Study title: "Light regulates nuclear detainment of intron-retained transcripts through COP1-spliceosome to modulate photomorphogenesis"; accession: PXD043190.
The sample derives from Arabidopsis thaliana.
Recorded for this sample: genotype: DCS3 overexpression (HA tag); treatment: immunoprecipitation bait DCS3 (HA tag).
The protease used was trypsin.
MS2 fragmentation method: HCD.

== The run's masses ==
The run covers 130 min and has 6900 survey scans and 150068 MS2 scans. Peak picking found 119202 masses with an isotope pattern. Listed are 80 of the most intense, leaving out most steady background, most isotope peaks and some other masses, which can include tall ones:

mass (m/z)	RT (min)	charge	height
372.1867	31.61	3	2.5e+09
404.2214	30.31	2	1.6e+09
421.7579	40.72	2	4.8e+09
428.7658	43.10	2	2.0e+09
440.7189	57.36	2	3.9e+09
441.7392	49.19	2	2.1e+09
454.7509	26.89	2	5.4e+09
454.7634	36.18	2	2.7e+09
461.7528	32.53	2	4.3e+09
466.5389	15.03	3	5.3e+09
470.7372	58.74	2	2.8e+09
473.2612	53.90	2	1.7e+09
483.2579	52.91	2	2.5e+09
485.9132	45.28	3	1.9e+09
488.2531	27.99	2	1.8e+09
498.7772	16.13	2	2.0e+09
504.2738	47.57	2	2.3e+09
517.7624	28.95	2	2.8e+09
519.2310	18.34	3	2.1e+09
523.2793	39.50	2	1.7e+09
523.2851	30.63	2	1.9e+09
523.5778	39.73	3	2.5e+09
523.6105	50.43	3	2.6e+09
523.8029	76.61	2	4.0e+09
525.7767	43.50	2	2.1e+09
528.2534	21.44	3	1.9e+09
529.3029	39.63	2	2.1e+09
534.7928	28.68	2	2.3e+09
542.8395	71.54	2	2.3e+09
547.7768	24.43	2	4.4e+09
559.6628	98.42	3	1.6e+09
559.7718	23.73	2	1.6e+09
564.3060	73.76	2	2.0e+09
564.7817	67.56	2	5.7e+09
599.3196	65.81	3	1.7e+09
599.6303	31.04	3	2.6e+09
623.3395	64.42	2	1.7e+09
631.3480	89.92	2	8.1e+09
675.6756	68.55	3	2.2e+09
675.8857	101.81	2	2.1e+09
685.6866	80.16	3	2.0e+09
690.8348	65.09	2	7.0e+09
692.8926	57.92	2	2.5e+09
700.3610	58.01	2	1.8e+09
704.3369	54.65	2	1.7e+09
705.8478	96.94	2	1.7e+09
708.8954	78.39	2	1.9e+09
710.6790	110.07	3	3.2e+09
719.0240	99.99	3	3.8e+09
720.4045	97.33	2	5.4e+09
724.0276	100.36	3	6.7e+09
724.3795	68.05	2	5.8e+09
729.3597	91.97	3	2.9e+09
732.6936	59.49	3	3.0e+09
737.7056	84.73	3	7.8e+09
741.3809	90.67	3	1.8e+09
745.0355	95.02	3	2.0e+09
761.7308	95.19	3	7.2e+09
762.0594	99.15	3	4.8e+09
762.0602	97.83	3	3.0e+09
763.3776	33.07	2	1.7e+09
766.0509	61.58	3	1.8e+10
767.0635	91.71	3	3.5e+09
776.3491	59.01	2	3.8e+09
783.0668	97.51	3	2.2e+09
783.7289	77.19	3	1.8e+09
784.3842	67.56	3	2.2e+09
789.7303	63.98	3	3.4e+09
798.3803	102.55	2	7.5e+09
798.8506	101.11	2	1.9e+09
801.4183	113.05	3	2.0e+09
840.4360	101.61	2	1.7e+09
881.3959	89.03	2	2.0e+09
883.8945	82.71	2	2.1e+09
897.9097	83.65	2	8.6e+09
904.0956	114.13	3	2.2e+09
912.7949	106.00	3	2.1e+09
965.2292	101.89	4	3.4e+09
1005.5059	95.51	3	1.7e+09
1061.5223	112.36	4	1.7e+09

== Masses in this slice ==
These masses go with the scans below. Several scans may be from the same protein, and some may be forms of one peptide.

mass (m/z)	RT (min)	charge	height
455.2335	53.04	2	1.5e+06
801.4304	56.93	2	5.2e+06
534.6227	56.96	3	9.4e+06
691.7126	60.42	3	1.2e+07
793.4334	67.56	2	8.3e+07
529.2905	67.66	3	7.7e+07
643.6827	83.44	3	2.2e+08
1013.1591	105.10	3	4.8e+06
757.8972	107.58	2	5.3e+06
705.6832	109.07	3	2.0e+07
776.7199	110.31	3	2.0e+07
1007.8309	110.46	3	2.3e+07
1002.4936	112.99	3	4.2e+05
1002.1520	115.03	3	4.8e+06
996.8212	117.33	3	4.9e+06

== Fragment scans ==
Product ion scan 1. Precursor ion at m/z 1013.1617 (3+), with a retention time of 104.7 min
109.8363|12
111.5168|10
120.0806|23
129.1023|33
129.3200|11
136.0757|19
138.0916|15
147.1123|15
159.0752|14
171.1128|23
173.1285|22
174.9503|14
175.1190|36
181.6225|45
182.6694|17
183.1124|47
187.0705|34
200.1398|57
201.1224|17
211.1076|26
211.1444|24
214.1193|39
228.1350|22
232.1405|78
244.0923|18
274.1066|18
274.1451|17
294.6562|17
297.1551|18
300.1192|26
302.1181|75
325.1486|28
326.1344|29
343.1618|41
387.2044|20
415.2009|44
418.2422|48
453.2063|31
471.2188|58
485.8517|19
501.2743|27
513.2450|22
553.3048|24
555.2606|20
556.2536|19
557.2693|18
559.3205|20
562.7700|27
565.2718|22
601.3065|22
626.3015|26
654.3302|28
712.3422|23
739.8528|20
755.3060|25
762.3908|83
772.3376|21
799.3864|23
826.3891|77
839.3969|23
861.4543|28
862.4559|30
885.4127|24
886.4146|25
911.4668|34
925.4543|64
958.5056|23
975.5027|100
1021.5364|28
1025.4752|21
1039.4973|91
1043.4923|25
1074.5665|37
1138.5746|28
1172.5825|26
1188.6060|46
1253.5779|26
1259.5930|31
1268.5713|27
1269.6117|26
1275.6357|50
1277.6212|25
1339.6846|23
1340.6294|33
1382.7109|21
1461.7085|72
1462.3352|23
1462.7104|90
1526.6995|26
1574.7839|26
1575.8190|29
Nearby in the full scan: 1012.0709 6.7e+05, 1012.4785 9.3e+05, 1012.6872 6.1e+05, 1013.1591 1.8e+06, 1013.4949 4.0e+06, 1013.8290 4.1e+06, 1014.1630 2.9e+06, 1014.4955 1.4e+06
Peak labels:
175.1190 y1+ +R
232.1405 y2+ +G
418.2422 y4+ +SV
565.2718 y5+ +M[Oxidation]
712.3422 y6+ +F
826.3891 y7+ +N
925.4543 y8+ +V
1039.4973 y9+ +N
1138.5746 y10+ +V
228.1350 b2+ +QV
343.1618 b3+ +D
471.2188 b4+ +Q
772.3376 b7+ +PGM[Oxidation]
885.4127 b8+ +I
1043.4923 b10+ +GT
501.2743 y5-CH4SO+
762.3908 y7-CH4SO+
861.4543 y8-CH4SO+
975.5027 y9-CH4SO+
1074.5665 y10-CH4SO+
1188.6060 y11-CH4SO+
1461.7085 y14-CH4SO+
1574.7839 y15-CH4SO+
1275.6357 y25-NH3++
211.1076 b2-NH3+
325.1486 b3-H2O+
326.1344 b3-NH3+
453.2063 b4-H2O+
755.3060 b7-NH3+
1025.4752 b10-H2O+
200.1398 a2+
302.1181 PGM[Oxidation] internal
415.2009 PGM[Oxidation]I internal
120.0806 imm(F)
862.4559 y8-CH4SO+ isotope
886.4146 b8+ isotope
1462.7104 y14-CH4SO+ isotope
Likeliest peptide: QVDQPGM[Oxidation]IGTVGSILGESNVNVNFM[Oxidation]SVGR (confidence 0.98)

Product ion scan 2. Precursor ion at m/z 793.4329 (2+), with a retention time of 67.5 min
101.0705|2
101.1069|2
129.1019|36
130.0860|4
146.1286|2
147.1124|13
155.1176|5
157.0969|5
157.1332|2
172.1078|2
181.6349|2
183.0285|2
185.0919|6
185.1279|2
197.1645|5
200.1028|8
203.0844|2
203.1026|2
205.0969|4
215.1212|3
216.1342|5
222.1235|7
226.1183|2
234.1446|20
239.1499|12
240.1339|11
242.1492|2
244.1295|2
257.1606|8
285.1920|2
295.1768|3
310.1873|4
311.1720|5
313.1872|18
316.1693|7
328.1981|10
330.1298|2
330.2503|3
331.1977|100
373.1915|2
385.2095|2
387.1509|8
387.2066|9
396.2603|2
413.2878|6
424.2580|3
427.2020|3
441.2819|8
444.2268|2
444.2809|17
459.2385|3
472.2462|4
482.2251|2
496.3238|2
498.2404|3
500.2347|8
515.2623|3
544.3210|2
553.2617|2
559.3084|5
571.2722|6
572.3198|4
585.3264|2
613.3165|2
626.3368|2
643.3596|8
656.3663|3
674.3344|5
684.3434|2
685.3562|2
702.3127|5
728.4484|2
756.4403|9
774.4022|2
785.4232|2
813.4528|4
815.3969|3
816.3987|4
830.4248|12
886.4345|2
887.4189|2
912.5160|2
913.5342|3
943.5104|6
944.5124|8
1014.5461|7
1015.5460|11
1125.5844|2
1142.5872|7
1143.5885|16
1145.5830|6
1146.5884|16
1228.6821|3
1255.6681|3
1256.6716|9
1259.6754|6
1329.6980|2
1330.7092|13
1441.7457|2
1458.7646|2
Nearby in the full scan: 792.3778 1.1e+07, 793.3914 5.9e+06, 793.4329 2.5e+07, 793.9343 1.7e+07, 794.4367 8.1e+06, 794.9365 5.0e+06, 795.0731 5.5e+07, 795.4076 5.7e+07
Peak labels:
147.1124 y1+ +K
234.1446 y2+ +S
331.1977 y3+ +P
444.2809 y4+ +I
559.3084 y5+ +D
674.3344 y6+ +D
387.2066 y7++ +V
830.4248 y8+ +G
943.5104 y9+ +I
1014.5461 y10+ +A
1145.5830 y11+ +M
1329.6980 y13+ +AI
257.1606 b2+ +KQ
328.1981 b3+ +A
441.2819 b4+ +I
572.3198 b5+ +M
643.3596 b6+ +A
756.4403 b7+ +I
1142.5872 b11+
1255.6681 b12+ +I
129.1019 y1-H2O+
130.0860 y1-NH3+
216.1342 y2-H2O+
313.1872 y3-H2O+
239.1499 b2-H2O+
240.1339 b2-NH3+
310.1873 b3-H2O+
311.1720 b3-NH3+
424.2580 b4-NH3+
626.3368 b6-NH3+
101.1069 a1+
413.2878 a4+
728.4484 a7+
157.0969 GV internal
157.1332 AI-CO internal
172.1078 QA-CO internal
185.0919 PS internal
185.1279 AI internal
200.1028 QA internal
203.0844 MA internal
242.1492 AIG internal
316.1693 AIM internal
330.1298 VDD internal
373.1915 MAIG internal
385.2095 IGVD internal
387.1509 GVDD internal
444.2268 QAIM internal
101.0705 imm(Q)
Likeliest peptide: KQAIMAIGVDDIPSK (confidence 0.99)

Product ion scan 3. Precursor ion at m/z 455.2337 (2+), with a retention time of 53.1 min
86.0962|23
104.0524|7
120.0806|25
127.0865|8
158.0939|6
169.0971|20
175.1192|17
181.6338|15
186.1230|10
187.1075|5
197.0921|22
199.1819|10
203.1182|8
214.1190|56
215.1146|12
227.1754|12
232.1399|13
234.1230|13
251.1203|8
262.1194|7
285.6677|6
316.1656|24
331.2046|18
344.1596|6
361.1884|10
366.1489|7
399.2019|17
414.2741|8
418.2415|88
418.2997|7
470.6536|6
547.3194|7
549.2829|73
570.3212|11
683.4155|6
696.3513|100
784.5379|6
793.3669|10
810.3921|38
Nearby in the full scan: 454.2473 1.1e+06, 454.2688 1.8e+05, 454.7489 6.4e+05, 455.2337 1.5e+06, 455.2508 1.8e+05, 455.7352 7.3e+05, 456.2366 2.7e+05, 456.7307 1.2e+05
Compared with scan 1, the neutral mass is about 2128.01 Da lighter. Shared peaks include that scan's y1+, y2+ and y4+.
Peak labels:
175.1192 y1+ +R
232.1399 y2+ +G
418.2415 y4+ +SV
549.2829 y5+ +M
696.3513 y6+ +F
810.3921 y7+ +N
214.1190 b2+ +VN
361.1884 b3+ +F
158.0939 y1-NH3+
215.1146 y2-NH3+
793.3669 y7-NH3+
197.0921 b2-NH3+
344.1596 b3-NH3+
186.1230 a2+
169.0971 SV-H2O internal
187.1075 SV internal
234.1230 NF-CO internal
262.1194 NF internal
366.1489 FMS internal
104.0524 imm(M)
120.0806 imm(F)
Likeliest peptide: VNFMSVGR (confidence 0.99)

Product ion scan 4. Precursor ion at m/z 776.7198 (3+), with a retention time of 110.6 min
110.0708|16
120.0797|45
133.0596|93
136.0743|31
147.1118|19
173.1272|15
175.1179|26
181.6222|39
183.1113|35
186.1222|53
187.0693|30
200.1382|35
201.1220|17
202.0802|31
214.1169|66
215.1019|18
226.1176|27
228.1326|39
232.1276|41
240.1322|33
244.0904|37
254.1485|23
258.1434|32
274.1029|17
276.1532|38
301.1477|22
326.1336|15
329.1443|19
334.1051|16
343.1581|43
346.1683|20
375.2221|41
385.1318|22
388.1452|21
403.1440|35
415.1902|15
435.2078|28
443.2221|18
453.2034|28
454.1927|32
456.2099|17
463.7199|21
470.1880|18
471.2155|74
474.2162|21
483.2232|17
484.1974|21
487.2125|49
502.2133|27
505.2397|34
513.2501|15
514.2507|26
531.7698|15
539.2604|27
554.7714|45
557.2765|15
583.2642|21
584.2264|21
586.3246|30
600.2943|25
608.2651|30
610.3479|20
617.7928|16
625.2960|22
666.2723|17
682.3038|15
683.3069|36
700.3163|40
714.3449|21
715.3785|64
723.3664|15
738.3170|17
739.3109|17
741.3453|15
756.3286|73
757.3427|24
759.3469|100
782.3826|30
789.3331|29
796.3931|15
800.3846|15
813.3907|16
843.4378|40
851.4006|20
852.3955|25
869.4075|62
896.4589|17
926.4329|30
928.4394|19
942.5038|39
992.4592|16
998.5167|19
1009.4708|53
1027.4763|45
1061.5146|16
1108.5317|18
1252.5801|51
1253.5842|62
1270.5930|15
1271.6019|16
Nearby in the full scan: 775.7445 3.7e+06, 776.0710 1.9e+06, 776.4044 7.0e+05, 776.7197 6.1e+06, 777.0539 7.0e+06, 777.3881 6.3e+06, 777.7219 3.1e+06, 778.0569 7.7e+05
Relative to scan 1, this peptide measures about 709.33 Da lighter. Recurring here: that scan's b2+, b3+ and b4+.
Peak labels:
133.0596 y1+ +N
232.1276 y2+ +V
346.1683 y3+ +N
228.1326 b2+ +QV
343.1581 b3+ +D
471.2155 b4+ +Q
625.2960 b6+ +PG
756.3286 b7+ +M
869.4075 b8+ +I
926.4329 b9+ +G
1027.4763 b10+ +T
1270.5930 b13+ +VGS
214.1169 y2-H2O+
215.1019 y2-NH3+
329.1443 y3-NH3+
757.3427 y7-H2O+
928.4394 y9-NH3+
326.1336 b3-NH3+
453.2034 b4-H2O+
454.1927 b4-NH3+
608.2651 b6-NH3+
738.3170 b7-H2O+
739.3109 b7-NH3+
851.4006 b8-H2O+
852.3955 b8-NH3+
1009.4708 b10-H2O+
1108.5317 b11-H2O+
1252.5801 b13-H2O+
1253.5842 b13-NH3+
200.1382 a2+
443.2221 a4+
240.1322 GTV-H2O internal
258.1434 GTV internal
274.1029 GES internal
301.1477 SNV internal
388.1452 GESN internal
415.1902 SNVN internal
1271.6019 b13+ isotope
Likeliest peptide: QVDQPGMIGTVGSILGESNVNVN (confidence 0.99)

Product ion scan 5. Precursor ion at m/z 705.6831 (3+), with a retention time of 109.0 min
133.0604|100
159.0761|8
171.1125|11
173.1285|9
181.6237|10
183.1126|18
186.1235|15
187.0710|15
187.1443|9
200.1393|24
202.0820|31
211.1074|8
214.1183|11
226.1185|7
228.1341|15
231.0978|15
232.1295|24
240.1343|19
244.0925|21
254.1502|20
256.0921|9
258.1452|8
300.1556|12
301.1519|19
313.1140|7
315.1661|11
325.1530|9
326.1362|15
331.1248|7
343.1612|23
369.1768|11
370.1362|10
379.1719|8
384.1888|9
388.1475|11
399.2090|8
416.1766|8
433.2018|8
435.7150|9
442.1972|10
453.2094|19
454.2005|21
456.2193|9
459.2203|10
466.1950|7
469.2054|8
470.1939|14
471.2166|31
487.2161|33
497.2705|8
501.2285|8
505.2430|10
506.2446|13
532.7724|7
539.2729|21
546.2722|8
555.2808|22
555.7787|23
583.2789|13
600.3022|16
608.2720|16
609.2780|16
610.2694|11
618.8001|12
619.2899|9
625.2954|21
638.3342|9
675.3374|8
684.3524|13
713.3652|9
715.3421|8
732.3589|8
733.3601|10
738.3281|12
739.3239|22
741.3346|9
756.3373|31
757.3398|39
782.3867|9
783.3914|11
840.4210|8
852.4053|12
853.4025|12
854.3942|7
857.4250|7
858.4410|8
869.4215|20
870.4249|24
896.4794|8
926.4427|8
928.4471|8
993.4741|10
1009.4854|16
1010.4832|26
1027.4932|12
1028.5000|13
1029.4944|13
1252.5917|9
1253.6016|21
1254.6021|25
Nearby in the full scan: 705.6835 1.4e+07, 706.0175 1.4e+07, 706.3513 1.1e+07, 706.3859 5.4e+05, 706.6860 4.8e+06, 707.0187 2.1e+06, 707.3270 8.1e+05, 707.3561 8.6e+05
Compared with scan 4, the neutral mass is about 213.11 Da lighter. The peaks in common include that scan's b4+, b6+, b7+, b8+, b9+, b10+, y1+ and y2+.
Peak labels:
133.0604 y1+ +N
232.1295 y2+ +V
433.2018 y4+ +SN
732.3589 y7+ +LGE
228.1341 b2+ +QV
343.1612 b3+ +D
471.2166 b4+ +Q
625.2954 b6+ +PG
756.3373 b7+ +M
869.4215 b8+ +I
926.4427 b9+ +G
1027.4932 b10+ +T
214.1183 y2-H2O+
416.1766 y4-NH3+
211.1074 b2-NH3+
325.1530 b3-H2O+
326.1362 b3-NH3+
453.2094 b4-H2O+
454.2005 b4-NH3+
608.2720 b6-NH3+
738.3281 b7-H2O+
852.4053 b8-NH3+
1009.4854 b10-H2O+
1252.5917 b13-H2O+
1253.6016 b13-NH3+
200.1393 a2+
315.1661 a3+
240.1343 GTV-H2O internal
258.1452 GTV internal
300.1556 LGE internal
301.1519 SNV internal
313.1140 ESN-H2O internal
331.1248 ESN internal
388.1475 GESN internal
399.2090 PGMI internal
853.4025 b8-NH3+ isotope
1028.5000 b10+ isotope
1029.4944 b10+ 2nd isotope
1254.6021 b13-NH3+ isotope
Likeliest peptide: QVDQPGMIGTVGSILGESNVN (confidence 0.99)

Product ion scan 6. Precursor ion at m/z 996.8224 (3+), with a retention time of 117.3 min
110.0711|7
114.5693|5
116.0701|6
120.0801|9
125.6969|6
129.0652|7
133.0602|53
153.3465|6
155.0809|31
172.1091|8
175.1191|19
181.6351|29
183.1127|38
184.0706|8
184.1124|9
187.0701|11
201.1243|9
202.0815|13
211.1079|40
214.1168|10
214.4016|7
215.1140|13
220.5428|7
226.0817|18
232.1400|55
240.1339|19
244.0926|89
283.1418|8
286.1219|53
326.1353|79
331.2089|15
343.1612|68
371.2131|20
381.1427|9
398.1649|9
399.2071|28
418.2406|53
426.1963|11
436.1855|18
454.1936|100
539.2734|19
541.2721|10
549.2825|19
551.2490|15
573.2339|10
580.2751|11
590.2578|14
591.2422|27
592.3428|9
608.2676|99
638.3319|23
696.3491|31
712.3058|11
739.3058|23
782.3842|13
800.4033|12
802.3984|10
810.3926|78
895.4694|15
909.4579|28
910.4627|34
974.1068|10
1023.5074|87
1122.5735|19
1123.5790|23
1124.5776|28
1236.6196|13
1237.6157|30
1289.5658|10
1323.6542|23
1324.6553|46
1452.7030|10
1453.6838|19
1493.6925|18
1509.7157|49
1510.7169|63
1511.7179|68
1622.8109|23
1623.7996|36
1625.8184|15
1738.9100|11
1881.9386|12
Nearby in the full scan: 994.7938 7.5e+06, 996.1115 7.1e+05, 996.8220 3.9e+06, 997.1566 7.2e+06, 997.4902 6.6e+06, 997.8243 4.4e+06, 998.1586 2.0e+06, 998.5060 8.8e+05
Against scan 1, the neutral mass is about 49.02 Da lighter. Recurring here: scan 1's y1+, y2+ and y4+.
Peak labels:
175.1191 y1+ +R
232.1400 y2+ +G
331.2089 y3+ +V
418.2406 y4+ +S
549.2825 y5+ +M
696.3491 y6+ +F
810.3926 y7+ +N
909.4579 y8+ +V
1023.5074 y9+ +N
1122.5735 y10+ +V
1236.6196 y11+ +N
1323.6542 y12+ +S
1452.7030 y13+ +E
1509.7157 y14+ +G
1622.8109 y15+ +L
211.1079 b2+ +[Gln->pyro-Glu]-QV
326.1353 b3+ +D
454.1936 b4+ +Q
551.2490 b5+ +P
608.2676 b6+ +G
739.3058 b7+ +M
215.1140 y2-NH3+
436.1855 b4-H2O+
590.2578 b6-H2O+
591.2422 b6-NH3+
183.1127 a2+
426.1963 a4+
580.2751 a6+
155.0809 PG internal
184.0706 SN-H2O internal
187.0701 GE internal
201.1243 TV internal
202.0815 SN internal
214.1168 NV internal
244.0926 DQ internal
283.1418 QPG internal
286.1219 PGM internal
343.1612 VDQ internal
398.1649 DQPG internal
399.2071 PGMI internal
120.0801 imm(F)
1123.5790 y10+ isotope
1124.5776 y10+ 2nd isotope
1510.7169 y14+ isotope
1511.7179 y14+ 2nd isotope
Likeliest peptide: [Gln->pyro-Glu]-QVDQPGMIGTVGSILGESNVNVNFMSVGR (confidence 0.99)

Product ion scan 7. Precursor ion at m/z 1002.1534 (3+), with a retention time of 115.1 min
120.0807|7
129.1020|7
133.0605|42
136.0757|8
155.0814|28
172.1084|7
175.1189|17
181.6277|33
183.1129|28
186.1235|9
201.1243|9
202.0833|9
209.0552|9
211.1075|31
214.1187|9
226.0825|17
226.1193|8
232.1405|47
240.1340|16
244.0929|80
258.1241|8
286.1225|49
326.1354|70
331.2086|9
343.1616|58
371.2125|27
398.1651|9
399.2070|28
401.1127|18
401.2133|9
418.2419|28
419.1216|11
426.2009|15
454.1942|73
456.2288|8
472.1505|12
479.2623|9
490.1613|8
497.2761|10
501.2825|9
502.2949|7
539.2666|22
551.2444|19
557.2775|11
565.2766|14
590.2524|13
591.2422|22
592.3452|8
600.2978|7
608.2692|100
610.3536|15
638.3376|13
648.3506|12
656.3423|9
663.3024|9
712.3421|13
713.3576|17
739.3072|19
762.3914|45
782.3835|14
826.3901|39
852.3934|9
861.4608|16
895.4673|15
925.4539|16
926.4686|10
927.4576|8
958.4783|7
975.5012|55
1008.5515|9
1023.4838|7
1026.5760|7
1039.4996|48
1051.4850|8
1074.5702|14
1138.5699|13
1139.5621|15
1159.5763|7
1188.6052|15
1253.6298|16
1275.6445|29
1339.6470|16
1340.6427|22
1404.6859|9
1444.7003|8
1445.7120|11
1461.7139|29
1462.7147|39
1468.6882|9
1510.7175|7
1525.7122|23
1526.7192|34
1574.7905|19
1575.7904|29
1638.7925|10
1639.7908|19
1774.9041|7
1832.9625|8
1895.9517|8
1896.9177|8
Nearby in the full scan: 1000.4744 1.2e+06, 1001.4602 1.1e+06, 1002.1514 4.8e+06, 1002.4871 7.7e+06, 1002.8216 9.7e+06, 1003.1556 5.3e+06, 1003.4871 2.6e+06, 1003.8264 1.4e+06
Relative to scan 6, the neutral mass is about 15.99 Da heavier. Shared peaks include scan 6's b4+, b5+, b6+, b7+, y1+, y2+, y3+ and y4+. Shifted by that mass: scan 6's y5+ to 565.2766, y6+ to 712.3421, y7+ to 826.3901, y8+ to 925.4539, y9+ to 1039.4996.
Peak labels:
175.1189 y1+ +R
232.1405 y2+ +G
331.2086 y3+ +V
418.2419 y4+ +S
565.2766 y5+ +M[Oxidation]
712.3421 y6+ +F
826.3901 y7+ +N
925.4539 y8+ +V
1039.4996 y9+ +N
1138.5699 y10+ +V
1339.6470 y12+ +SN
1468.6882 y13+ +E
1525.7122 y14+ +G
1638.7925 y15+ +L
211.1075 b2+ +[Gln->pyro-Glu]-QV
326.1354 b3+ +D
454.1942 b4+ +Q
551.2444 b5+ +P
608.2692 b6+ +G
739.3072 b7+ +M
852.3934 b8+ +I
401.2133 y4-NH3+
501.2825 y5-CH4SO+
648.3506 y6-CH4SO+
762.3914 y7-CH4SO+
861.4608 y8-CH4SO+
975.5012 y9-CH4SO+
1074.5702 y10-CH4SO+
1275.6445 y12-CH4SO+
1404.6859 y13-CH4SO+
1461.7139 y14-CH4SO+
1574.7905 y15-CH4SO+
1774.9041 y17-CH4SO+
590.2524 b6-H2O+
591.2422 b6-NH3+
1462.7147 b15-NH3+
183.1129 a2+
426.2009 a4+
286.1225 PGM internal
343.1616 VDQ internal
398.1651 DQPG internal
399.2070 PGMI internal
456.2288 PGMIG internal
557.2775 PGMIGT internal
120.0807 imm(F)
1340.6427 y12+ isotope
1526.7192 y14+ isotope
1575.7904 y15-CH4SO+ isotope
1639.7908 y15+ isotope
Likeliest peptide: [Gln->pyro-Glu]-QVDQPGMIGTVGSILGESNVNVNFM[Oxidation]SVGR (confidence 0.99)

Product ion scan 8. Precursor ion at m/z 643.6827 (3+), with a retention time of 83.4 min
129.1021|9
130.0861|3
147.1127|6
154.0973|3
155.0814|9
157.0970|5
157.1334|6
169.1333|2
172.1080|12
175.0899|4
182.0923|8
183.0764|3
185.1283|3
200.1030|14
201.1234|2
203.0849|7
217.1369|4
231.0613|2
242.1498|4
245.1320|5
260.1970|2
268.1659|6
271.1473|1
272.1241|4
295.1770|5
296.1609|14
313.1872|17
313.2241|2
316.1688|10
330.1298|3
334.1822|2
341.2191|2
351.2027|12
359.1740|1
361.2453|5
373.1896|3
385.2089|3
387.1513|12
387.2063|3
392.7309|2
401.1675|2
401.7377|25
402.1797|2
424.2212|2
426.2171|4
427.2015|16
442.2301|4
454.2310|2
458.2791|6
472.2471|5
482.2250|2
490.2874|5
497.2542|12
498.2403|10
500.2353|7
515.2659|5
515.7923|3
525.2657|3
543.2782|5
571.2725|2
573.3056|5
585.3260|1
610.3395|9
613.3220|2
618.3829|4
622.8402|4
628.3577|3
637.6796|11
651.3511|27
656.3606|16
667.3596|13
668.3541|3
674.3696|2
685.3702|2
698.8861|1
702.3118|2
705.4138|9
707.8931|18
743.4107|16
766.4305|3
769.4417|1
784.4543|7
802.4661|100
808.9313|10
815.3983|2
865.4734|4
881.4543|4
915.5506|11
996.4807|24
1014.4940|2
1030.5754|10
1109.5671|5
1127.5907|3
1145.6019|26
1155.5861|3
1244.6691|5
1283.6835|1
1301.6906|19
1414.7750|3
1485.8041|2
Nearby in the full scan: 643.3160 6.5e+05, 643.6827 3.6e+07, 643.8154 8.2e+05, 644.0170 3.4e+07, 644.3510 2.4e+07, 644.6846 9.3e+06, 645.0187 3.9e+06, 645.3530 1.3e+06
Peak labels:
147.1127 y1+ +K
260.1970 y2+ +L
361.2453 y3+ +T
490.2874 y4+ +E
618.3829 y5+ +K
705.4138 y6+ +S
802.4661 y7+ +P
401.7377 y7++
915.5506 y8+ +I
458.2791 y8++
1030.5754 y9+ +D
515.7923 y9++
1145.6019 y10+ +D
573.3056 y10++
1244.6691 y11+ +V
622.8402 y11++
1301.6906 y12+ +G
651.3511 y12++
1414.7750 y13+ +I
707.8931 y13++
1485.8041 y14+ +A
743.4107 y14++
808.9313 y15++ +M
865.4734 y16++ +I
200.1030 b2+ +QA
313.1872 b3+ +I
515.2659 b5+ +MA
685.3702 b7+ +IG
1014.4940 b10+ +VDD
129.1021 y1-H2O+
130.0861 y1-NH3+
784.4543 y7-H2O+
392.7309 y7-H2O++
1283.6835 y12-H2O+
698.8861 y13-H2O++
182.0923 b2-H2O+
183.0764 b2-NH3+
295.1770 b3-H2O+
296.1609 b3-NH3+
426.2171 b4-H2O+
427.2015 b4-NH3+
497.2542 b5-H2O+
498.2403 b5-NH3+
610.3395 b6-H2O+
667.3596 b7-H2O+
766.4305 b8-H2O+
881.4543 b9-H2O+
996.4807 b10-H2O+
1109.5671 b11-H2O+
172.1080 a2+
637.6796 p-H2O+++
157.0970 GV internal
157.1334 AI-CO internal
175.0899 MA-CO internal
185.1283 AI internal
203.0849 MA internal
217.1369 IM-CO internal
231.0613 DD internal
242.1498 AIG internal
245.1320 IM internal
272.1241 GVD internal
316.1688 AIM internal
330.1298 VDD internal
341.2191 AIGV internal
373.1896 MAIG internal
385.2089 IGVD internal
387.1513 GVDD internal
387.2063 AIMA internal
442.2301 PSKE internal
543.2782 PSKET internal
656.3606 PSKETL internal
Likeliest peptide: QAIMAIGVDDIPSKETLK (confidence 0.99)

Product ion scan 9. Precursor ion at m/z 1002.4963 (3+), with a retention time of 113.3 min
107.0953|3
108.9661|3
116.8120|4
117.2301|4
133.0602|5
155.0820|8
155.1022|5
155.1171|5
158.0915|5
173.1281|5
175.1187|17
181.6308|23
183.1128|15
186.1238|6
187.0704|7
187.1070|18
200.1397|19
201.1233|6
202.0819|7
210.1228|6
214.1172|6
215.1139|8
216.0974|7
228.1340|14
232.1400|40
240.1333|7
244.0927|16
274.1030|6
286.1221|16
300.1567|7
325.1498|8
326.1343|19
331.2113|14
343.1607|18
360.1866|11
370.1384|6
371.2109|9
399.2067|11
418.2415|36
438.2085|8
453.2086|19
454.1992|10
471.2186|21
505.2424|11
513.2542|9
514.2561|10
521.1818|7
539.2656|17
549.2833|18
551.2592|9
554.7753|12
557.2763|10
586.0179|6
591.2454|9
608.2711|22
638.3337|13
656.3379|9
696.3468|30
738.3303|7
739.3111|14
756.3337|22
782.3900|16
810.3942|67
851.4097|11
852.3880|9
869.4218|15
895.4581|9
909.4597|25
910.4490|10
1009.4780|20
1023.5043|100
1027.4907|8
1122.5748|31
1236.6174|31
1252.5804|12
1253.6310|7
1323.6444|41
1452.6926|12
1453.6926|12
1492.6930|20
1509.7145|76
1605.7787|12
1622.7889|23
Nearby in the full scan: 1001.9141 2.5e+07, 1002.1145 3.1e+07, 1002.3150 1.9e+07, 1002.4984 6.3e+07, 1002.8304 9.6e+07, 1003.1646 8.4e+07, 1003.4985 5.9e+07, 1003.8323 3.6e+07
Compared with scan 6, this peptide measures about 17.02 Da heavier. Shared peaks include that scan's y8+, y9+, y10+, y11+, y12+, y13+, y14+ and y15+. Shifted by that mass: scan 6's b2+ to 228.1340, b3+ to 343.1607, b4+ to 471.2186, b7+ to 756.3337.
Peak labels:
175.1187 y1+ +R
232.1400 y2+ +G
331.2113 y3+ +V
418.2415 y4+ +S
549.2833 y5+ +M
696.3468 y6+ +F
810.3942 y7+ +N
909.4597 y8+ +V
1023.5043 y9+ +N
1122.5748 y10+ +V
1236.6174 y11+ +N
1323.6444 y12+ +S
1452.6926 y13+ +E
1509.7145 y14+ +G
1622.7889 y15+ +L
228.1340 b2+ +QV
343.1607 b3+ +D
471.2186 b4+ +Q
756.3337 b7+ +PGM
869.4218 b8+ +I
1027.4907 b10+ +GT
158.0915 y1-NH3+
215.1139 y2-NH3+
1492.6930 y14-NH3+
1605.7787 y15-NH3+
210.1228 b2-H2O+
325.1498 b3-H2O+
326.1343 b3-NH3+
453.2086 b4-H2O+
454.1992 b4-NH3+
608.2711 b6-NH3+
738.3303 b7-H2O+
739.3111 b7-NH3+
851.4097 b8-H2O+
852.3880 b8-NH3+
1009.4780 b10-H2O+
200.1397 a2+
155.0820 PG internal
173.1281 TV-CO internal
183.1128 TV-H2O internal
186.1238 NV-CO internal
187.0704 GE internal
187.1070 SV internal
201.1233 TV internal
202.0819 SN internal
214.1172 NV internal
216.0974 DQ-CO internal
244.0927 DQ internal
274.1030 GES internal
286.1221 PGM internal
300.1567 LGE internal
399.2067 PGMI internal
557.2763 PGMIGT internal
1453.6926 y13+ isotope
Likeliest peptide: QVDQPGMIGTVGSILGESNVNVNFMSVGR (confidence 0.99)

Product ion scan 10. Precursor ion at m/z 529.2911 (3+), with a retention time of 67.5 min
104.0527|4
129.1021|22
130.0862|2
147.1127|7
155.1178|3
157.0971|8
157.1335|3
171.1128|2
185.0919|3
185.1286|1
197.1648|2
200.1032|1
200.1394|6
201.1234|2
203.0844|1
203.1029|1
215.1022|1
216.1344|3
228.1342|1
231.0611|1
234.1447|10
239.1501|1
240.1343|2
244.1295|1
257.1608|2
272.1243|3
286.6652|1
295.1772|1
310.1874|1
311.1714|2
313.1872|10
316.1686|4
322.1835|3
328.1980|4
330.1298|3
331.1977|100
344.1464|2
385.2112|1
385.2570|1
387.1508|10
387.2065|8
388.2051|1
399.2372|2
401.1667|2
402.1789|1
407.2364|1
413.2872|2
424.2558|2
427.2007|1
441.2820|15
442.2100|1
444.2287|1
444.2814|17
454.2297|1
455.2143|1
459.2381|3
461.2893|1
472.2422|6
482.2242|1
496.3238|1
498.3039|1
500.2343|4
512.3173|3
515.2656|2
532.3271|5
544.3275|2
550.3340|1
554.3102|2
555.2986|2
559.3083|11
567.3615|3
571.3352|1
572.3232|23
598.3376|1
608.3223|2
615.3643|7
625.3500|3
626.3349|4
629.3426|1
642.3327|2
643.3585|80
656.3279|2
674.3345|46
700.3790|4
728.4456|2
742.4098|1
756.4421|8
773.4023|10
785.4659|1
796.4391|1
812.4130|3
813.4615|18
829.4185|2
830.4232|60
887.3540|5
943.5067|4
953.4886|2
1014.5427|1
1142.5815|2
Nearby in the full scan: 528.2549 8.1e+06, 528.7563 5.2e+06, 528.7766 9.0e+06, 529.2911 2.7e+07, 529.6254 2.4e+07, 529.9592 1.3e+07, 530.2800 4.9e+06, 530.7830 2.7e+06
The same neutral mass as scan 2, in a different charge state and at about the same time. Recurring here: scan 2's y3+, y4+, y5+, y6+, y7++, y8+, y9+ and y10+.
Peak labels:
147.1127 y1+ +K
234.1447 y2+ +S
331.1977 y3+ +P
444.2814 y4+ +I
559.3083 y5+ +D
674.3345 y6+ +D
773.4023 y7+ +V
387.2065 y7++
830.4232 y8+ +G
943.5067 y9+ +I
1014.5427 y10+ +A
257.1608 b2+ +KQ
328.1980 b3+ +A
441.2820 b4+ +I
572.3232 b5+ +M
286.6652 b5++
643.3585 b6+ +A
322.1835 b6++
756.4421 b7+ +I
813.4615 b8+ +G
407.2364 b8++
1142.5815 b11+ +VDD
129.1021 y1-H2O+
130.0862 y1-NH3+
216.1344 y2-H2O+
313.1872 y3-H2O+
157.0971 y3-H2O++
656.3279 y6-H2O+
812.4130 y8-H2O+
239.1501 b2-H2O+
240.1343 b2-NH3+
310.1874 b3-H2O+
311.1714 b3-NH3+
424.2558 b4-NH3+
554.3102 b5-H2O+
555.2986 b5-NH3+
625.3500 b6-H2O+
626.3349 b6-NH3+
796.4391 b8-NH3+
413.2872 a4+
544.3275 a5+
615.3643 a6+
728.4456 a7+
785.4659 a8+
157.1335 AI-CO internal
171.1128 IG internal
185.0919 PS internal
185.1286 AI internal
200.1032 QA internal
203.0844 MA internal
215.1022 VD internal
231.0611 DD internal
272.1243 GVD internal
316.1686 AIM internal
330.1298 VDD internal
344.1464 DDI internal
385.2112 IGVD internal
387.1508 GVDD internal
444.2287 QAIM internal
104.0527 imm(M)
Likeliest peptide: KQAIMAIGVDDIPSK (confidence 0.99)
Probable second peptide in the scan: NIEEWPLR/2 at m/z 528.78, with b2+ 228.1342, y3+ 385.2570, y4+ 571.3352, y5+ 700.3790, y6+ 829.4185

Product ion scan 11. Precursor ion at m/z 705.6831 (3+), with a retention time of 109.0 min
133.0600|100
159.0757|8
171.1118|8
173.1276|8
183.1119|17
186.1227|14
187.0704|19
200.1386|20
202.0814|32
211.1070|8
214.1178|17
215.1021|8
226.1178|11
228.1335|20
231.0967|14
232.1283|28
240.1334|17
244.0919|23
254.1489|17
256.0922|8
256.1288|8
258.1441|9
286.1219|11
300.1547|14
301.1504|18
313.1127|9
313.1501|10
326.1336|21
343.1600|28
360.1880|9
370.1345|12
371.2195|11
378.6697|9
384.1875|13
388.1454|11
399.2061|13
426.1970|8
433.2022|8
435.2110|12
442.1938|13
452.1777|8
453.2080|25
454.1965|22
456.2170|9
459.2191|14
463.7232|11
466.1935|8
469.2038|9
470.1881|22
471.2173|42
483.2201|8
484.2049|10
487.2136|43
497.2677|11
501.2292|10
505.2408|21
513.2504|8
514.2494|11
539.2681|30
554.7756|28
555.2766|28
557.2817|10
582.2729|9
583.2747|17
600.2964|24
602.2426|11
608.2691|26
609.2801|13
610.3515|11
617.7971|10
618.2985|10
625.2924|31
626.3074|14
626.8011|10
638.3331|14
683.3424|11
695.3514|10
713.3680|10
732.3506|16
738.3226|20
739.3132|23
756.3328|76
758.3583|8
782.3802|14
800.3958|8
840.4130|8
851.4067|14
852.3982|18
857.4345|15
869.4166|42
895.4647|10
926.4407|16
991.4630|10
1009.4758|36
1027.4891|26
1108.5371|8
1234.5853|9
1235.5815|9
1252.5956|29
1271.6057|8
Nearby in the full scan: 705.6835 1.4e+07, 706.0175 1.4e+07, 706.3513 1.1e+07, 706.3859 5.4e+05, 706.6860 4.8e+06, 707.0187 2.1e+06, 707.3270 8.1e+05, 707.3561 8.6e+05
Same precursor as scan 5 and at about the same time. Shared peaks include that scan's b7+, b8+, b9+, b10+, y1+, y2+, y4+ and y7+.
Peak labels:
133.0600 y1+ +N
232.1283 y2+ +V
433.2022 y4+ +SN
732.3506 y7+ +LGE
228.1335 b2+ +QV
343.1600 b3+ +D
471.2173 b4+ +Q
625.2924 b6+ +PG
756.3328 b7+ +M
869.4166 b8+ +I
926.4407 b9+ +G
1027.4891 b10+ +T
214.1178 y2-H2O+
215.1021 y2-NH3+
602.2426 y6-NH3+
211.1070 b2-NH3+
326.1336 b3-NH3+
453.2080 b4-H2O+
454.1965 b4-NH3+
608.2691 b6-NH3+
738.3226 b7-H2O+
739.3132 b7-NH3+
851.4067 b8-H2O+
1009.4758 b10-H2O+
1108.5371 b11-H2O+
1252.5956 b13-H2O+
200.1386 a2+
159.0757 GT internal
171.1118 IG internal
187.0704 GE internal
202.0814 SN internal
226.1178 QP internal
240.1334 GTV-H2O internal
244.0919 DQ internal
258.1441 GTV internal
286.1219 PGM internal
300.1547 LGE internal
301.1504 SNV internal
388.1454 GESN internal
399.2061 PGMI internal
Likeliest peptide: QVDQPGMIGTVGSILGESNVN (confidence 0.99)

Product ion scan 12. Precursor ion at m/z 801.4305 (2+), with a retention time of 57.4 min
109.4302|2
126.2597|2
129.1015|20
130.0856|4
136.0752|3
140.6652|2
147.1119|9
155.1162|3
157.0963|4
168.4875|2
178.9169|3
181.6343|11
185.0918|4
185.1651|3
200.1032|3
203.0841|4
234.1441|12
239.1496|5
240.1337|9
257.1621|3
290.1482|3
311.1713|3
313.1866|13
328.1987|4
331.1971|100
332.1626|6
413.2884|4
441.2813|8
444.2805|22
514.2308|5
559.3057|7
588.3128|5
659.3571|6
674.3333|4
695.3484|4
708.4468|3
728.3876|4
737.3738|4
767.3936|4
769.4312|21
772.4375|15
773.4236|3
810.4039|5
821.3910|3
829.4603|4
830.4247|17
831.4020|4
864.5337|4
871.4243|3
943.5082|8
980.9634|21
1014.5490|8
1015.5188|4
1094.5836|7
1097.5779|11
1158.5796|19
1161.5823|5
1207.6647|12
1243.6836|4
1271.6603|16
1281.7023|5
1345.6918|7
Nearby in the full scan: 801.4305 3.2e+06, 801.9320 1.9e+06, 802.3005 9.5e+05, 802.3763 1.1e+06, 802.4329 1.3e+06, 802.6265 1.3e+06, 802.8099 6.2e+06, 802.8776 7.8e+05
Compared with scan 10, this peptide measures about 15.99 Da heavier. Shared peaks include that scan's y2+, y3+, y4+, y5+, y6+, y8+, y9+ and y10+. Moved by the same mass: that scan's b5+ to 588.3128, b6+ to 659.3571, b7+ to 772.4375, b8+ to 829.4603, b11+ to 1158.5796.
Peak labels:
147.1119 y1+ +K
234.1441 y2+ +S
331.1971 y3+ +P
444.2805 y4+ +I
559.3057 y5+ +D
674.3333 y6+ +D
830.4247 y8+ +GV
943.5082 y9+ +I
1014.5490 y10+ +A
1161.5823 y11+ +M[Oxidation]
1345.6918 y13+ +AI
737.3738 y14++ +Q
257.1621 b2+ +KQ
328.1987 b3+ +A
441.2813 b4+ +I
588.3128 b5+ +M[Oxidation]
659.3571 b6+ +A
772.4375 b7+ +I
829.4603 b8+ +G
1158.5796 b11+ +VDD
1271.6603 b12+ +I
728.3876 b14++ +PS
129.1015 y1-H2O+
130.0856 y1-NH3+
313.1866 y3-H2O+
1097.5779 y11-CH4SO+
1281.7023 y13-CH4SO+
239.1496 b2-H2O+
240.1337 b2-NH3+
311.1713 b3-NH3+
864.5337 b9-CH4SO+
1094.5836 b11-CH4SO+
1207.6647 b12-CH4SO+
413.2884 a4+
769.4312 p-CH4SO++
157.0963 GV internal
185.0918 PS internal
200.1032 QA internal
332.1626 AIM[Oxidation] internal
Likeliest peptide: KQAIM[Oxidation]AIGVDDIPSK (confidence 0.99)

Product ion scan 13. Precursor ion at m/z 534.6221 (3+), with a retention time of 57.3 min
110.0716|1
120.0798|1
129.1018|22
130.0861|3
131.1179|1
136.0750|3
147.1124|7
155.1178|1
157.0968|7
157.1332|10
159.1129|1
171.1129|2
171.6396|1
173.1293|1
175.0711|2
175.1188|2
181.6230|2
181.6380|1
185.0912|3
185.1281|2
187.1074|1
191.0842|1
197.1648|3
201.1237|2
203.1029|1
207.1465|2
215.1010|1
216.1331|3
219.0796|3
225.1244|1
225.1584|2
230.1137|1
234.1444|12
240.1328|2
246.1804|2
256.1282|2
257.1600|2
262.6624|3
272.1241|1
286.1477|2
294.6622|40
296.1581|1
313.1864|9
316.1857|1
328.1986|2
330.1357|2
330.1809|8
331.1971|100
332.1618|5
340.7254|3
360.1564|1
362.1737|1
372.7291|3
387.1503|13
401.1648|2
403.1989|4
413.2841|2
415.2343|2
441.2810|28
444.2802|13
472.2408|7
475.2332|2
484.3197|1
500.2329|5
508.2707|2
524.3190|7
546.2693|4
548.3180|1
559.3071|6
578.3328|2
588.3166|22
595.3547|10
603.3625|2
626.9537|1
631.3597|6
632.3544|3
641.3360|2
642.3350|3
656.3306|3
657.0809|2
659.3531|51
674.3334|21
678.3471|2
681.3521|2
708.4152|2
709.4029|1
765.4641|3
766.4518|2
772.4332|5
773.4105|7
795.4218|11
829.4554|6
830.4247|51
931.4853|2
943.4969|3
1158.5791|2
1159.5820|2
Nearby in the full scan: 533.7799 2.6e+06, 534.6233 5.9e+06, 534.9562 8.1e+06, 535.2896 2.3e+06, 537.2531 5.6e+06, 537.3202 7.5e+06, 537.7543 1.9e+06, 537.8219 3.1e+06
Same neutral mass as scan 12, in a different charge state and at about the same time. Recurring here: that scan's b11+, y1+, y2+, y3+, y4+, y5+, y6+ and y8+.
Peak labels:
147.1124 y1+ +K
234.1444 y2+ +S
331.1971 y3+ +P
444.2802 y4+ +I
559.3071 y5+ +D
674.3334 y6+ +D
830.4247 y8+ +GV
257.1600 b2+ +KQ
328.1986 b3+ +A
441.2810 b4+ +I
588.3166 b5+ +M[Oxidation]
294.6622 b5++
659.3531 b6+ +A
330.1809 b6++
772.4332 b7+ +I
829.4554 b8+ +G
415.2343 b8++
1158.5791 b11+ +VDD
129.1018 y1-H2O+
130.0861 y1-NH3+
216.1331 y2-H2O+
313.1864 y3-H2O+
157.0968 y3-H2O++
240.1328 b2-NH3+
120.0798 b2-H2O++
524.3190 b5-CH4SO+
286.1477 b5-NH3++
595.3547 b6-CH4SO+
641.3360 b6-H2O+
765.4641 b8-CH4SO+
413.2841 a4+
631.3597 a6+
157.1332 AI-CO internal
171.1129 IG internal
185.0912 PS internal
185.1281 AI internal
187.1074 VD-CO internal
191.0842 M[Oxidation]A-CO internal
215.1010 VD internal
219.0796 M[Oxidation]A internal
272.1241 GVD internal
332.1618 AIM[Oxidation] internal
387.1503 GVDD internal
403.1989 AIM[Oxidation]A internal
1159.5820 b11+ isotope
Likeliest peptide: KQAIM[Oxidation]AIGVDDIPSK (confidence 0.99)

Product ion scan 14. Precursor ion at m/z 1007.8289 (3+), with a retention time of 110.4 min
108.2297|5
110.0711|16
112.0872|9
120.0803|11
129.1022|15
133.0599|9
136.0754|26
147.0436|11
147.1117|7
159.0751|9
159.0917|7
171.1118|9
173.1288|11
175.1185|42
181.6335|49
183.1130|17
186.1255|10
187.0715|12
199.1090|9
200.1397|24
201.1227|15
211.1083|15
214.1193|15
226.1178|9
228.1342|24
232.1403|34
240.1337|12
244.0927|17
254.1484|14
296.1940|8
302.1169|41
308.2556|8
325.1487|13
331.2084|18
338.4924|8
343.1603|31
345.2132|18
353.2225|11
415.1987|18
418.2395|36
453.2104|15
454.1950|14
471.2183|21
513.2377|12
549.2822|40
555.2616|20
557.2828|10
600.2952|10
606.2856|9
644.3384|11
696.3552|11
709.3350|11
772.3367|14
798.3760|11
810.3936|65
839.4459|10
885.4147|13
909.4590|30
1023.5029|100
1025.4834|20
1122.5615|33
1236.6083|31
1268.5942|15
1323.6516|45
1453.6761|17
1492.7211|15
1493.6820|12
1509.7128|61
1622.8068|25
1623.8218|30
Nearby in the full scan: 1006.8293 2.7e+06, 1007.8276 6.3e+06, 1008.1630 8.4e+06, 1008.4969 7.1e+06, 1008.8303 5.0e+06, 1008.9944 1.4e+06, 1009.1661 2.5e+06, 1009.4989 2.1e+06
Against scan 1, the neutral mass is about 16.00 Da lighter. Shared peaks include scan 1's b2+, b3+, b4+, b7+, b8+, y1+, y2+ and y4+. Moved by the same mass: that scan's y5+ to 549.2822, y6+ to 696.3552, y7+ to 810.3936, y8+ to 909.4590, y9+ to 1023.5029.
Peak labels:
175.1185 y1+ +R
232.1403 y2+ +G
331.2084 y3+ +V
418.2395 y4+ +S
549.2822 y5+ +M
696.3552 y6+ +F
810.3936 y7+ +N
909.4590 y8+ +V
1023.5029 y9+ +N
1122.5615 y10+ +V
1236.6083 y11+ +N
1323.6516 y12+ +S
1509.7128 y14+ +GE
1622.8068 y15+ +L
228.1342 b2+ +QV
343.1603 b3+ +D
471.2183 b4+ +Q
772.3367 b7+ +PGM[Oxidation]
885.4147 b8+ +I
211.1083 b2-NH3+
325.1487 b3-H2O+
453.2104 b4-H2O+
454.1950 b4-NH3+
1025.4834 b10-H2O+
1268.5942 b13-H2O+
200.1397 a2+
159.0751 GT internal
171.1118 IG internal
173.1288 TV-CO internal
183.1130 TV-H2O internal
186.1255 NV-CO internal
187.0715 GE internal
201.1227 TV internal
214.1193 NV internal
226.1178 QP internal
244.0927 DQ internal
302.1169 PGM[Oxidation] internal
415.1987 PGM[Oxidation]I internal
112.0872 imm(R-NH3)
120.0803 imm(F)
1623.8218 y15+ isotope
Likeliest peptide: QVDQPGM[Oxidation]IGTVGSILGESNVNVNFMSVGR (confidence 0.99)

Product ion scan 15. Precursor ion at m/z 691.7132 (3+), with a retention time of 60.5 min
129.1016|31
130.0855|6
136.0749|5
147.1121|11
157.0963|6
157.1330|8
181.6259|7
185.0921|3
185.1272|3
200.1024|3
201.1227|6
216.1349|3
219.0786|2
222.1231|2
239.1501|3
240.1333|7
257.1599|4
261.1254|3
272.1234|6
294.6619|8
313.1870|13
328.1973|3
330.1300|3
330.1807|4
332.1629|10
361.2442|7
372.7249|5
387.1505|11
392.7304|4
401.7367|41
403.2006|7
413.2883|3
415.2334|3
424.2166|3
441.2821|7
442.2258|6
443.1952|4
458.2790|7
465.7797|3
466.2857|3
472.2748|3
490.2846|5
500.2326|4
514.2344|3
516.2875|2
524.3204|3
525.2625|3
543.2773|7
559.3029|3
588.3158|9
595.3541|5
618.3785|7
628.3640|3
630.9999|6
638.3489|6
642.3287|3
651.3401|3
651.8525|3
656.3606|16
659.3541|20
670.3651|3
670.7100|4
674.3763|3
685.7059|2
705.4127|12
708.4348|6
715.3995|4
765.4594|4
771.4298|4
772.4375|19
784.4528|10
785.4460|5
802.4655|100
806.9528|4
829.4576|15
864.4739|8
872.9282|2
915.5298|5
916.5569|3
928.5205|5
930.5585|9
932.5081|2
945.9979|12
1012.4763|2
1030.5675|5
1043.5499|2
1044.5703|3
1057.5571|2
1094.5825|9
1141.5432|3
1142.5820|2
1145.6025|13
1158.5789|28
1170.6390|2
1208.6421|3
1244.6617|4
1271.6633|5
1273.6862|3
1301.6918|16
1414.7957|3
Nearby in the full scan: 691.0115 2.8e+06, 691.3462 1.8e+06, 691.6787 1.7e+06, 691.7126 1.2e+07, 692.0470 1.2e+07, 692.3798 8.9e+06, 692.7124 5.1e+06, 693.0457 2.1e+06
Against scan 12, the neutral mass is about 471.27 Da heavier. Shared peaks include that scan's b4+, b5+, b6+, b7+, b8+, b11+, b12+ and y1+. Moved by the same mass: scan 12's y2+ to 705.4127 (y6+ here), y3+ to 802.4655 (y7+ here), y5+ to 1030.5675 (y9+ here), y6+ to 1145.6025 (y10+ here), y8+ to 1301.6918 (y12+ here).
Peak labels:
147.1121 y1+ +K
361.2442 y3+ +TL
490.2846 y4+ +E
618.3785 y5+ +K
705.4127 y6+ +S
802.4655 y7+ +P
401.7367 y7++
458.2790 y8++ +I
1030.5675 y9+ +D
1145.6025 y10+ +D
1244.6617 y11+ +V
1301.6918 y12+ +G
257.1599 b2+ +KQ
328.1973 b3+ +A
441.2821 b4+ +I
588.3158 b5+ +M[Oxidation]
294.6619 b5++
659.3541 b6+ +A
330.1807 b6++
772.4375 b7+ +I
829.4576 b8+ +G
415.2334 b8++
928.5205 b9+ +V
1043.5499 b10+ +D
1158.5789 b11+ +D
1271.6633 b12+ +I
129.1016 y1-H2O+
130.0855 y1-NH3+
472.2748 y4-H2O+
784.4528 y7-H2O+
785.4460 y7-NH3+
392.7304 y7-H2O++
239.1501 b2-H2O+
240.1333 b2-NH3+
524.3204 b5-CH4SO+
595.3541 b6-CH4SO+
642.3287 b6-NH3+
708.4348 b7-CH4SO+
765.4594 b8-CH4SO+
1094.5825 b11-CH4SO+
1141.5432 b11-NH3+
413.2883 a4+
685.7059 p-H2O+++
157.0963 GV internal
157.1330 AI-CO internal
185.0921 PS internal
185.1272 AI internal
200.1024 QA internal
216.1349 SK internal
219.0786 M[Oxidation]A internal
261.1254 IM[Oxidation] internal
272.1234 GVD internal
313.1870 QAI internal
330.1300 VDD internal
332.1629 AIM[Oxidation] internal
387.1505 GVDD internal
403.2006 AIM[Oxidation]A internal
442.2258 PSKE internal
543.2773 PSKET internal
656.3606 PSKETL internal
Likeliest peptide: KQAIM[Oxidation]AIGVDDIPSKETLK (confidence 0.99)

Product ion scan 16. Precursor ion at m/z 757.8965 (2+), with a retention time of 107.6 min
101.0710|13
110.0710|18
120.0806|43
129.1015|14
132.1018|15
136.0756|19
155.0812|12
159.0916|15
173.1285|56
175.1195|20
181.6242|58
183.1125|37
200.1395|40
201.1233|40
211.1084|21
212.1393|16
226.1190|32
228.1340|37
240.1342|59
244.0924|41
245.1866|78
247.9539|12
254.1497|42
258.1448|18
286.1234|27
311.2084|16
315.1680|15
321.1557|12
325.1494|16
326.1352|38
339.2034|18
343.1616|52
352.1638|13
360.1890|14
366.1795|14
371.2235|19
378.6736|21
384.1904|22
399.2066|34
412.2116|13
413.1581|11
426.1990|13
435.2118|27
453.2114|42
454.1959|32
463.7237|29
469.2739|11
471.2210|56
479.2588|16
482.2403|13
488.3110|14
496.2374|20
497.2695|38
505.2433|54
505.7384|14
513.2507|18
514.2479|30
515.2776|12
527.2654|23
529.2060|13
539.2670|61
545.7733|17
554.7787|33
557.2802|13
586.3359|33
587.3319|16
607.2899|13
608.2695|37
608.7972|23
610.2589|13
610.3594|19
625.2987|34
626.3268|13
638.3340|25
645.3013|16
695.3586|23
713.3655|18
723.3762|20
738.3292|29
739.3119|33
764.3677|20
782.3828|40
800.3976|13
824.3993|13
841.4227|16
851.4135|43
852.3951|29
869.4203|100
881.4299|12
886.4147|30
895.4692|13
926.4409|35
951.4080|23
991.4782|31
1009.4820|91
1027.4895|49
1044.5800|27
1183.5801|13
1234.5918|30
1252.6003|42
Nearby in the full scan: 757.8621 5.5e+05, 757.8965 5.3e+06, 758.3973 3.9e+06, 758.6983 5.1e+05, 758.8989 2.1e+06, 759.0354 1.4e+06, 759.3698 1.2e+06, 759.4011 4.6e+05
Against scan 5, the neutral mass is about 600.25 Da lighter. Shared peaks include that scan's b2+, b3+, b4+, b6+, b8+, b9+ and b10+.
Peak labels:
132.1018 y1+ +L
245.1866 y2+ +I
488.3110 y5+ +VGS
1044.5800 y11+
228.1340 b2+ +QV
343.1616 b3+ +D
471.2210 b4+ +Q
625.2987 b6+ +PG
869.4203 b8+ +MI
926.4409 b9+ +G
1027.4895 b10+ +T
1183.5801 b12+ +VG
211.1084 b2-NH3+
325.1494 b3-H2O+
326.1352 b3-NH3+
453.2114 b4-H2O+
454.1959 b4-NH3+
607.2899 b6-H2O+
608.2695 b6-NH3+
738.3292 b7-H2O+
739.3119 b7-NH3+
851.4135 b8-H2O+
852.3951 b8-NH3+
1009.4820 b10-H2O+
1252.6003 b13-H2O+
101.0710 a1+
200.1395 a2+
315.1680 a3+
841.4227 a8+
240.1342 GTV-H2O internal
258.1448 GTV internal
286.1234 PGM internal
399.2066 PGMI internal
557.2802 PGMIGT internal
Likeliest peptide: QVDQPGMIGTVGSIL (confidence 0.99)

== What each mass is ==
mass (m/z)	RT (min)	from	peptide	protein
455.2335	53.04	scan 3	VNFMSVGR	PGDH1 (or a close relative)
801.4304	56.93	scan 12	KQAIM[Oxidation]AIGVDDIPSK	PGDH1
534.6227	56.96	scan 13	KQAIM[Oxidation]AIGVDDIPSK	PGDH1
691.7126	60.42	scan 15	KQAIM[Oxidation]AIGVDDIPSKETLK	PGDH1
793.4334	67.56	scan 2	KQAIMAIGVDDIPSK	PGDH1
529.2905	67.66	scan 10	KQAIMAIGVDDIPSK	PGDH1
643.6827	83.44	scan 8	QAIMAIGVDDIPSKETLK	PGDH1
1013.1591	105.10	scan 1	QVDQPGM[Oxidation]IGTVGSILGESNVNVNFM[Oxidation]SVGR	PGDH1
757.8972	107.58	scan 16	QVDQPGMIGTVGSIL	PGDH1
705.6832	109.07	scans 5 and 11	QVDQPGMIGTVGSILGESNVN	PGDH1
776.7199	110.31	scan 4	QVDQPGMIGTVGSILGESNVNVN	PGDH1
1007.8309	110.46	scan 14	QVDQPGM[Oxidation]IGTVGSILGESNVNVNFMSVGR	PGDH1
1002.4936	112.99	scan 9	QVDQPGMIGTVGSILGESNVNVNFMSVGR	PGDH1
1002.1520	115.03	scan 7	[Gln->pyro-Glu]-QVDQPGMIGTVGSILGESNVNVNFM[Oxidation]SVGR	PGDH1
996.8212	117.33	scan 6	[Gln->pyro-Glu]-QVDQPGMIGTVGSILGESNVNVNFMSVGR	PGDH1

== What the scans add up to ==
- Scans 1, 2, 3, 4, 5, 6, 7, 8, 9, 10, 11, 12, 13, 14, 15 and 16: 8 peptides of D-3-phosphoglycerate dehydrogenase 1, chloroplastic (PGDH1, O49485). These scans cover residues 536-564 and 569-587 of its 603 residues. 1 of the peptides could also come from a close relative.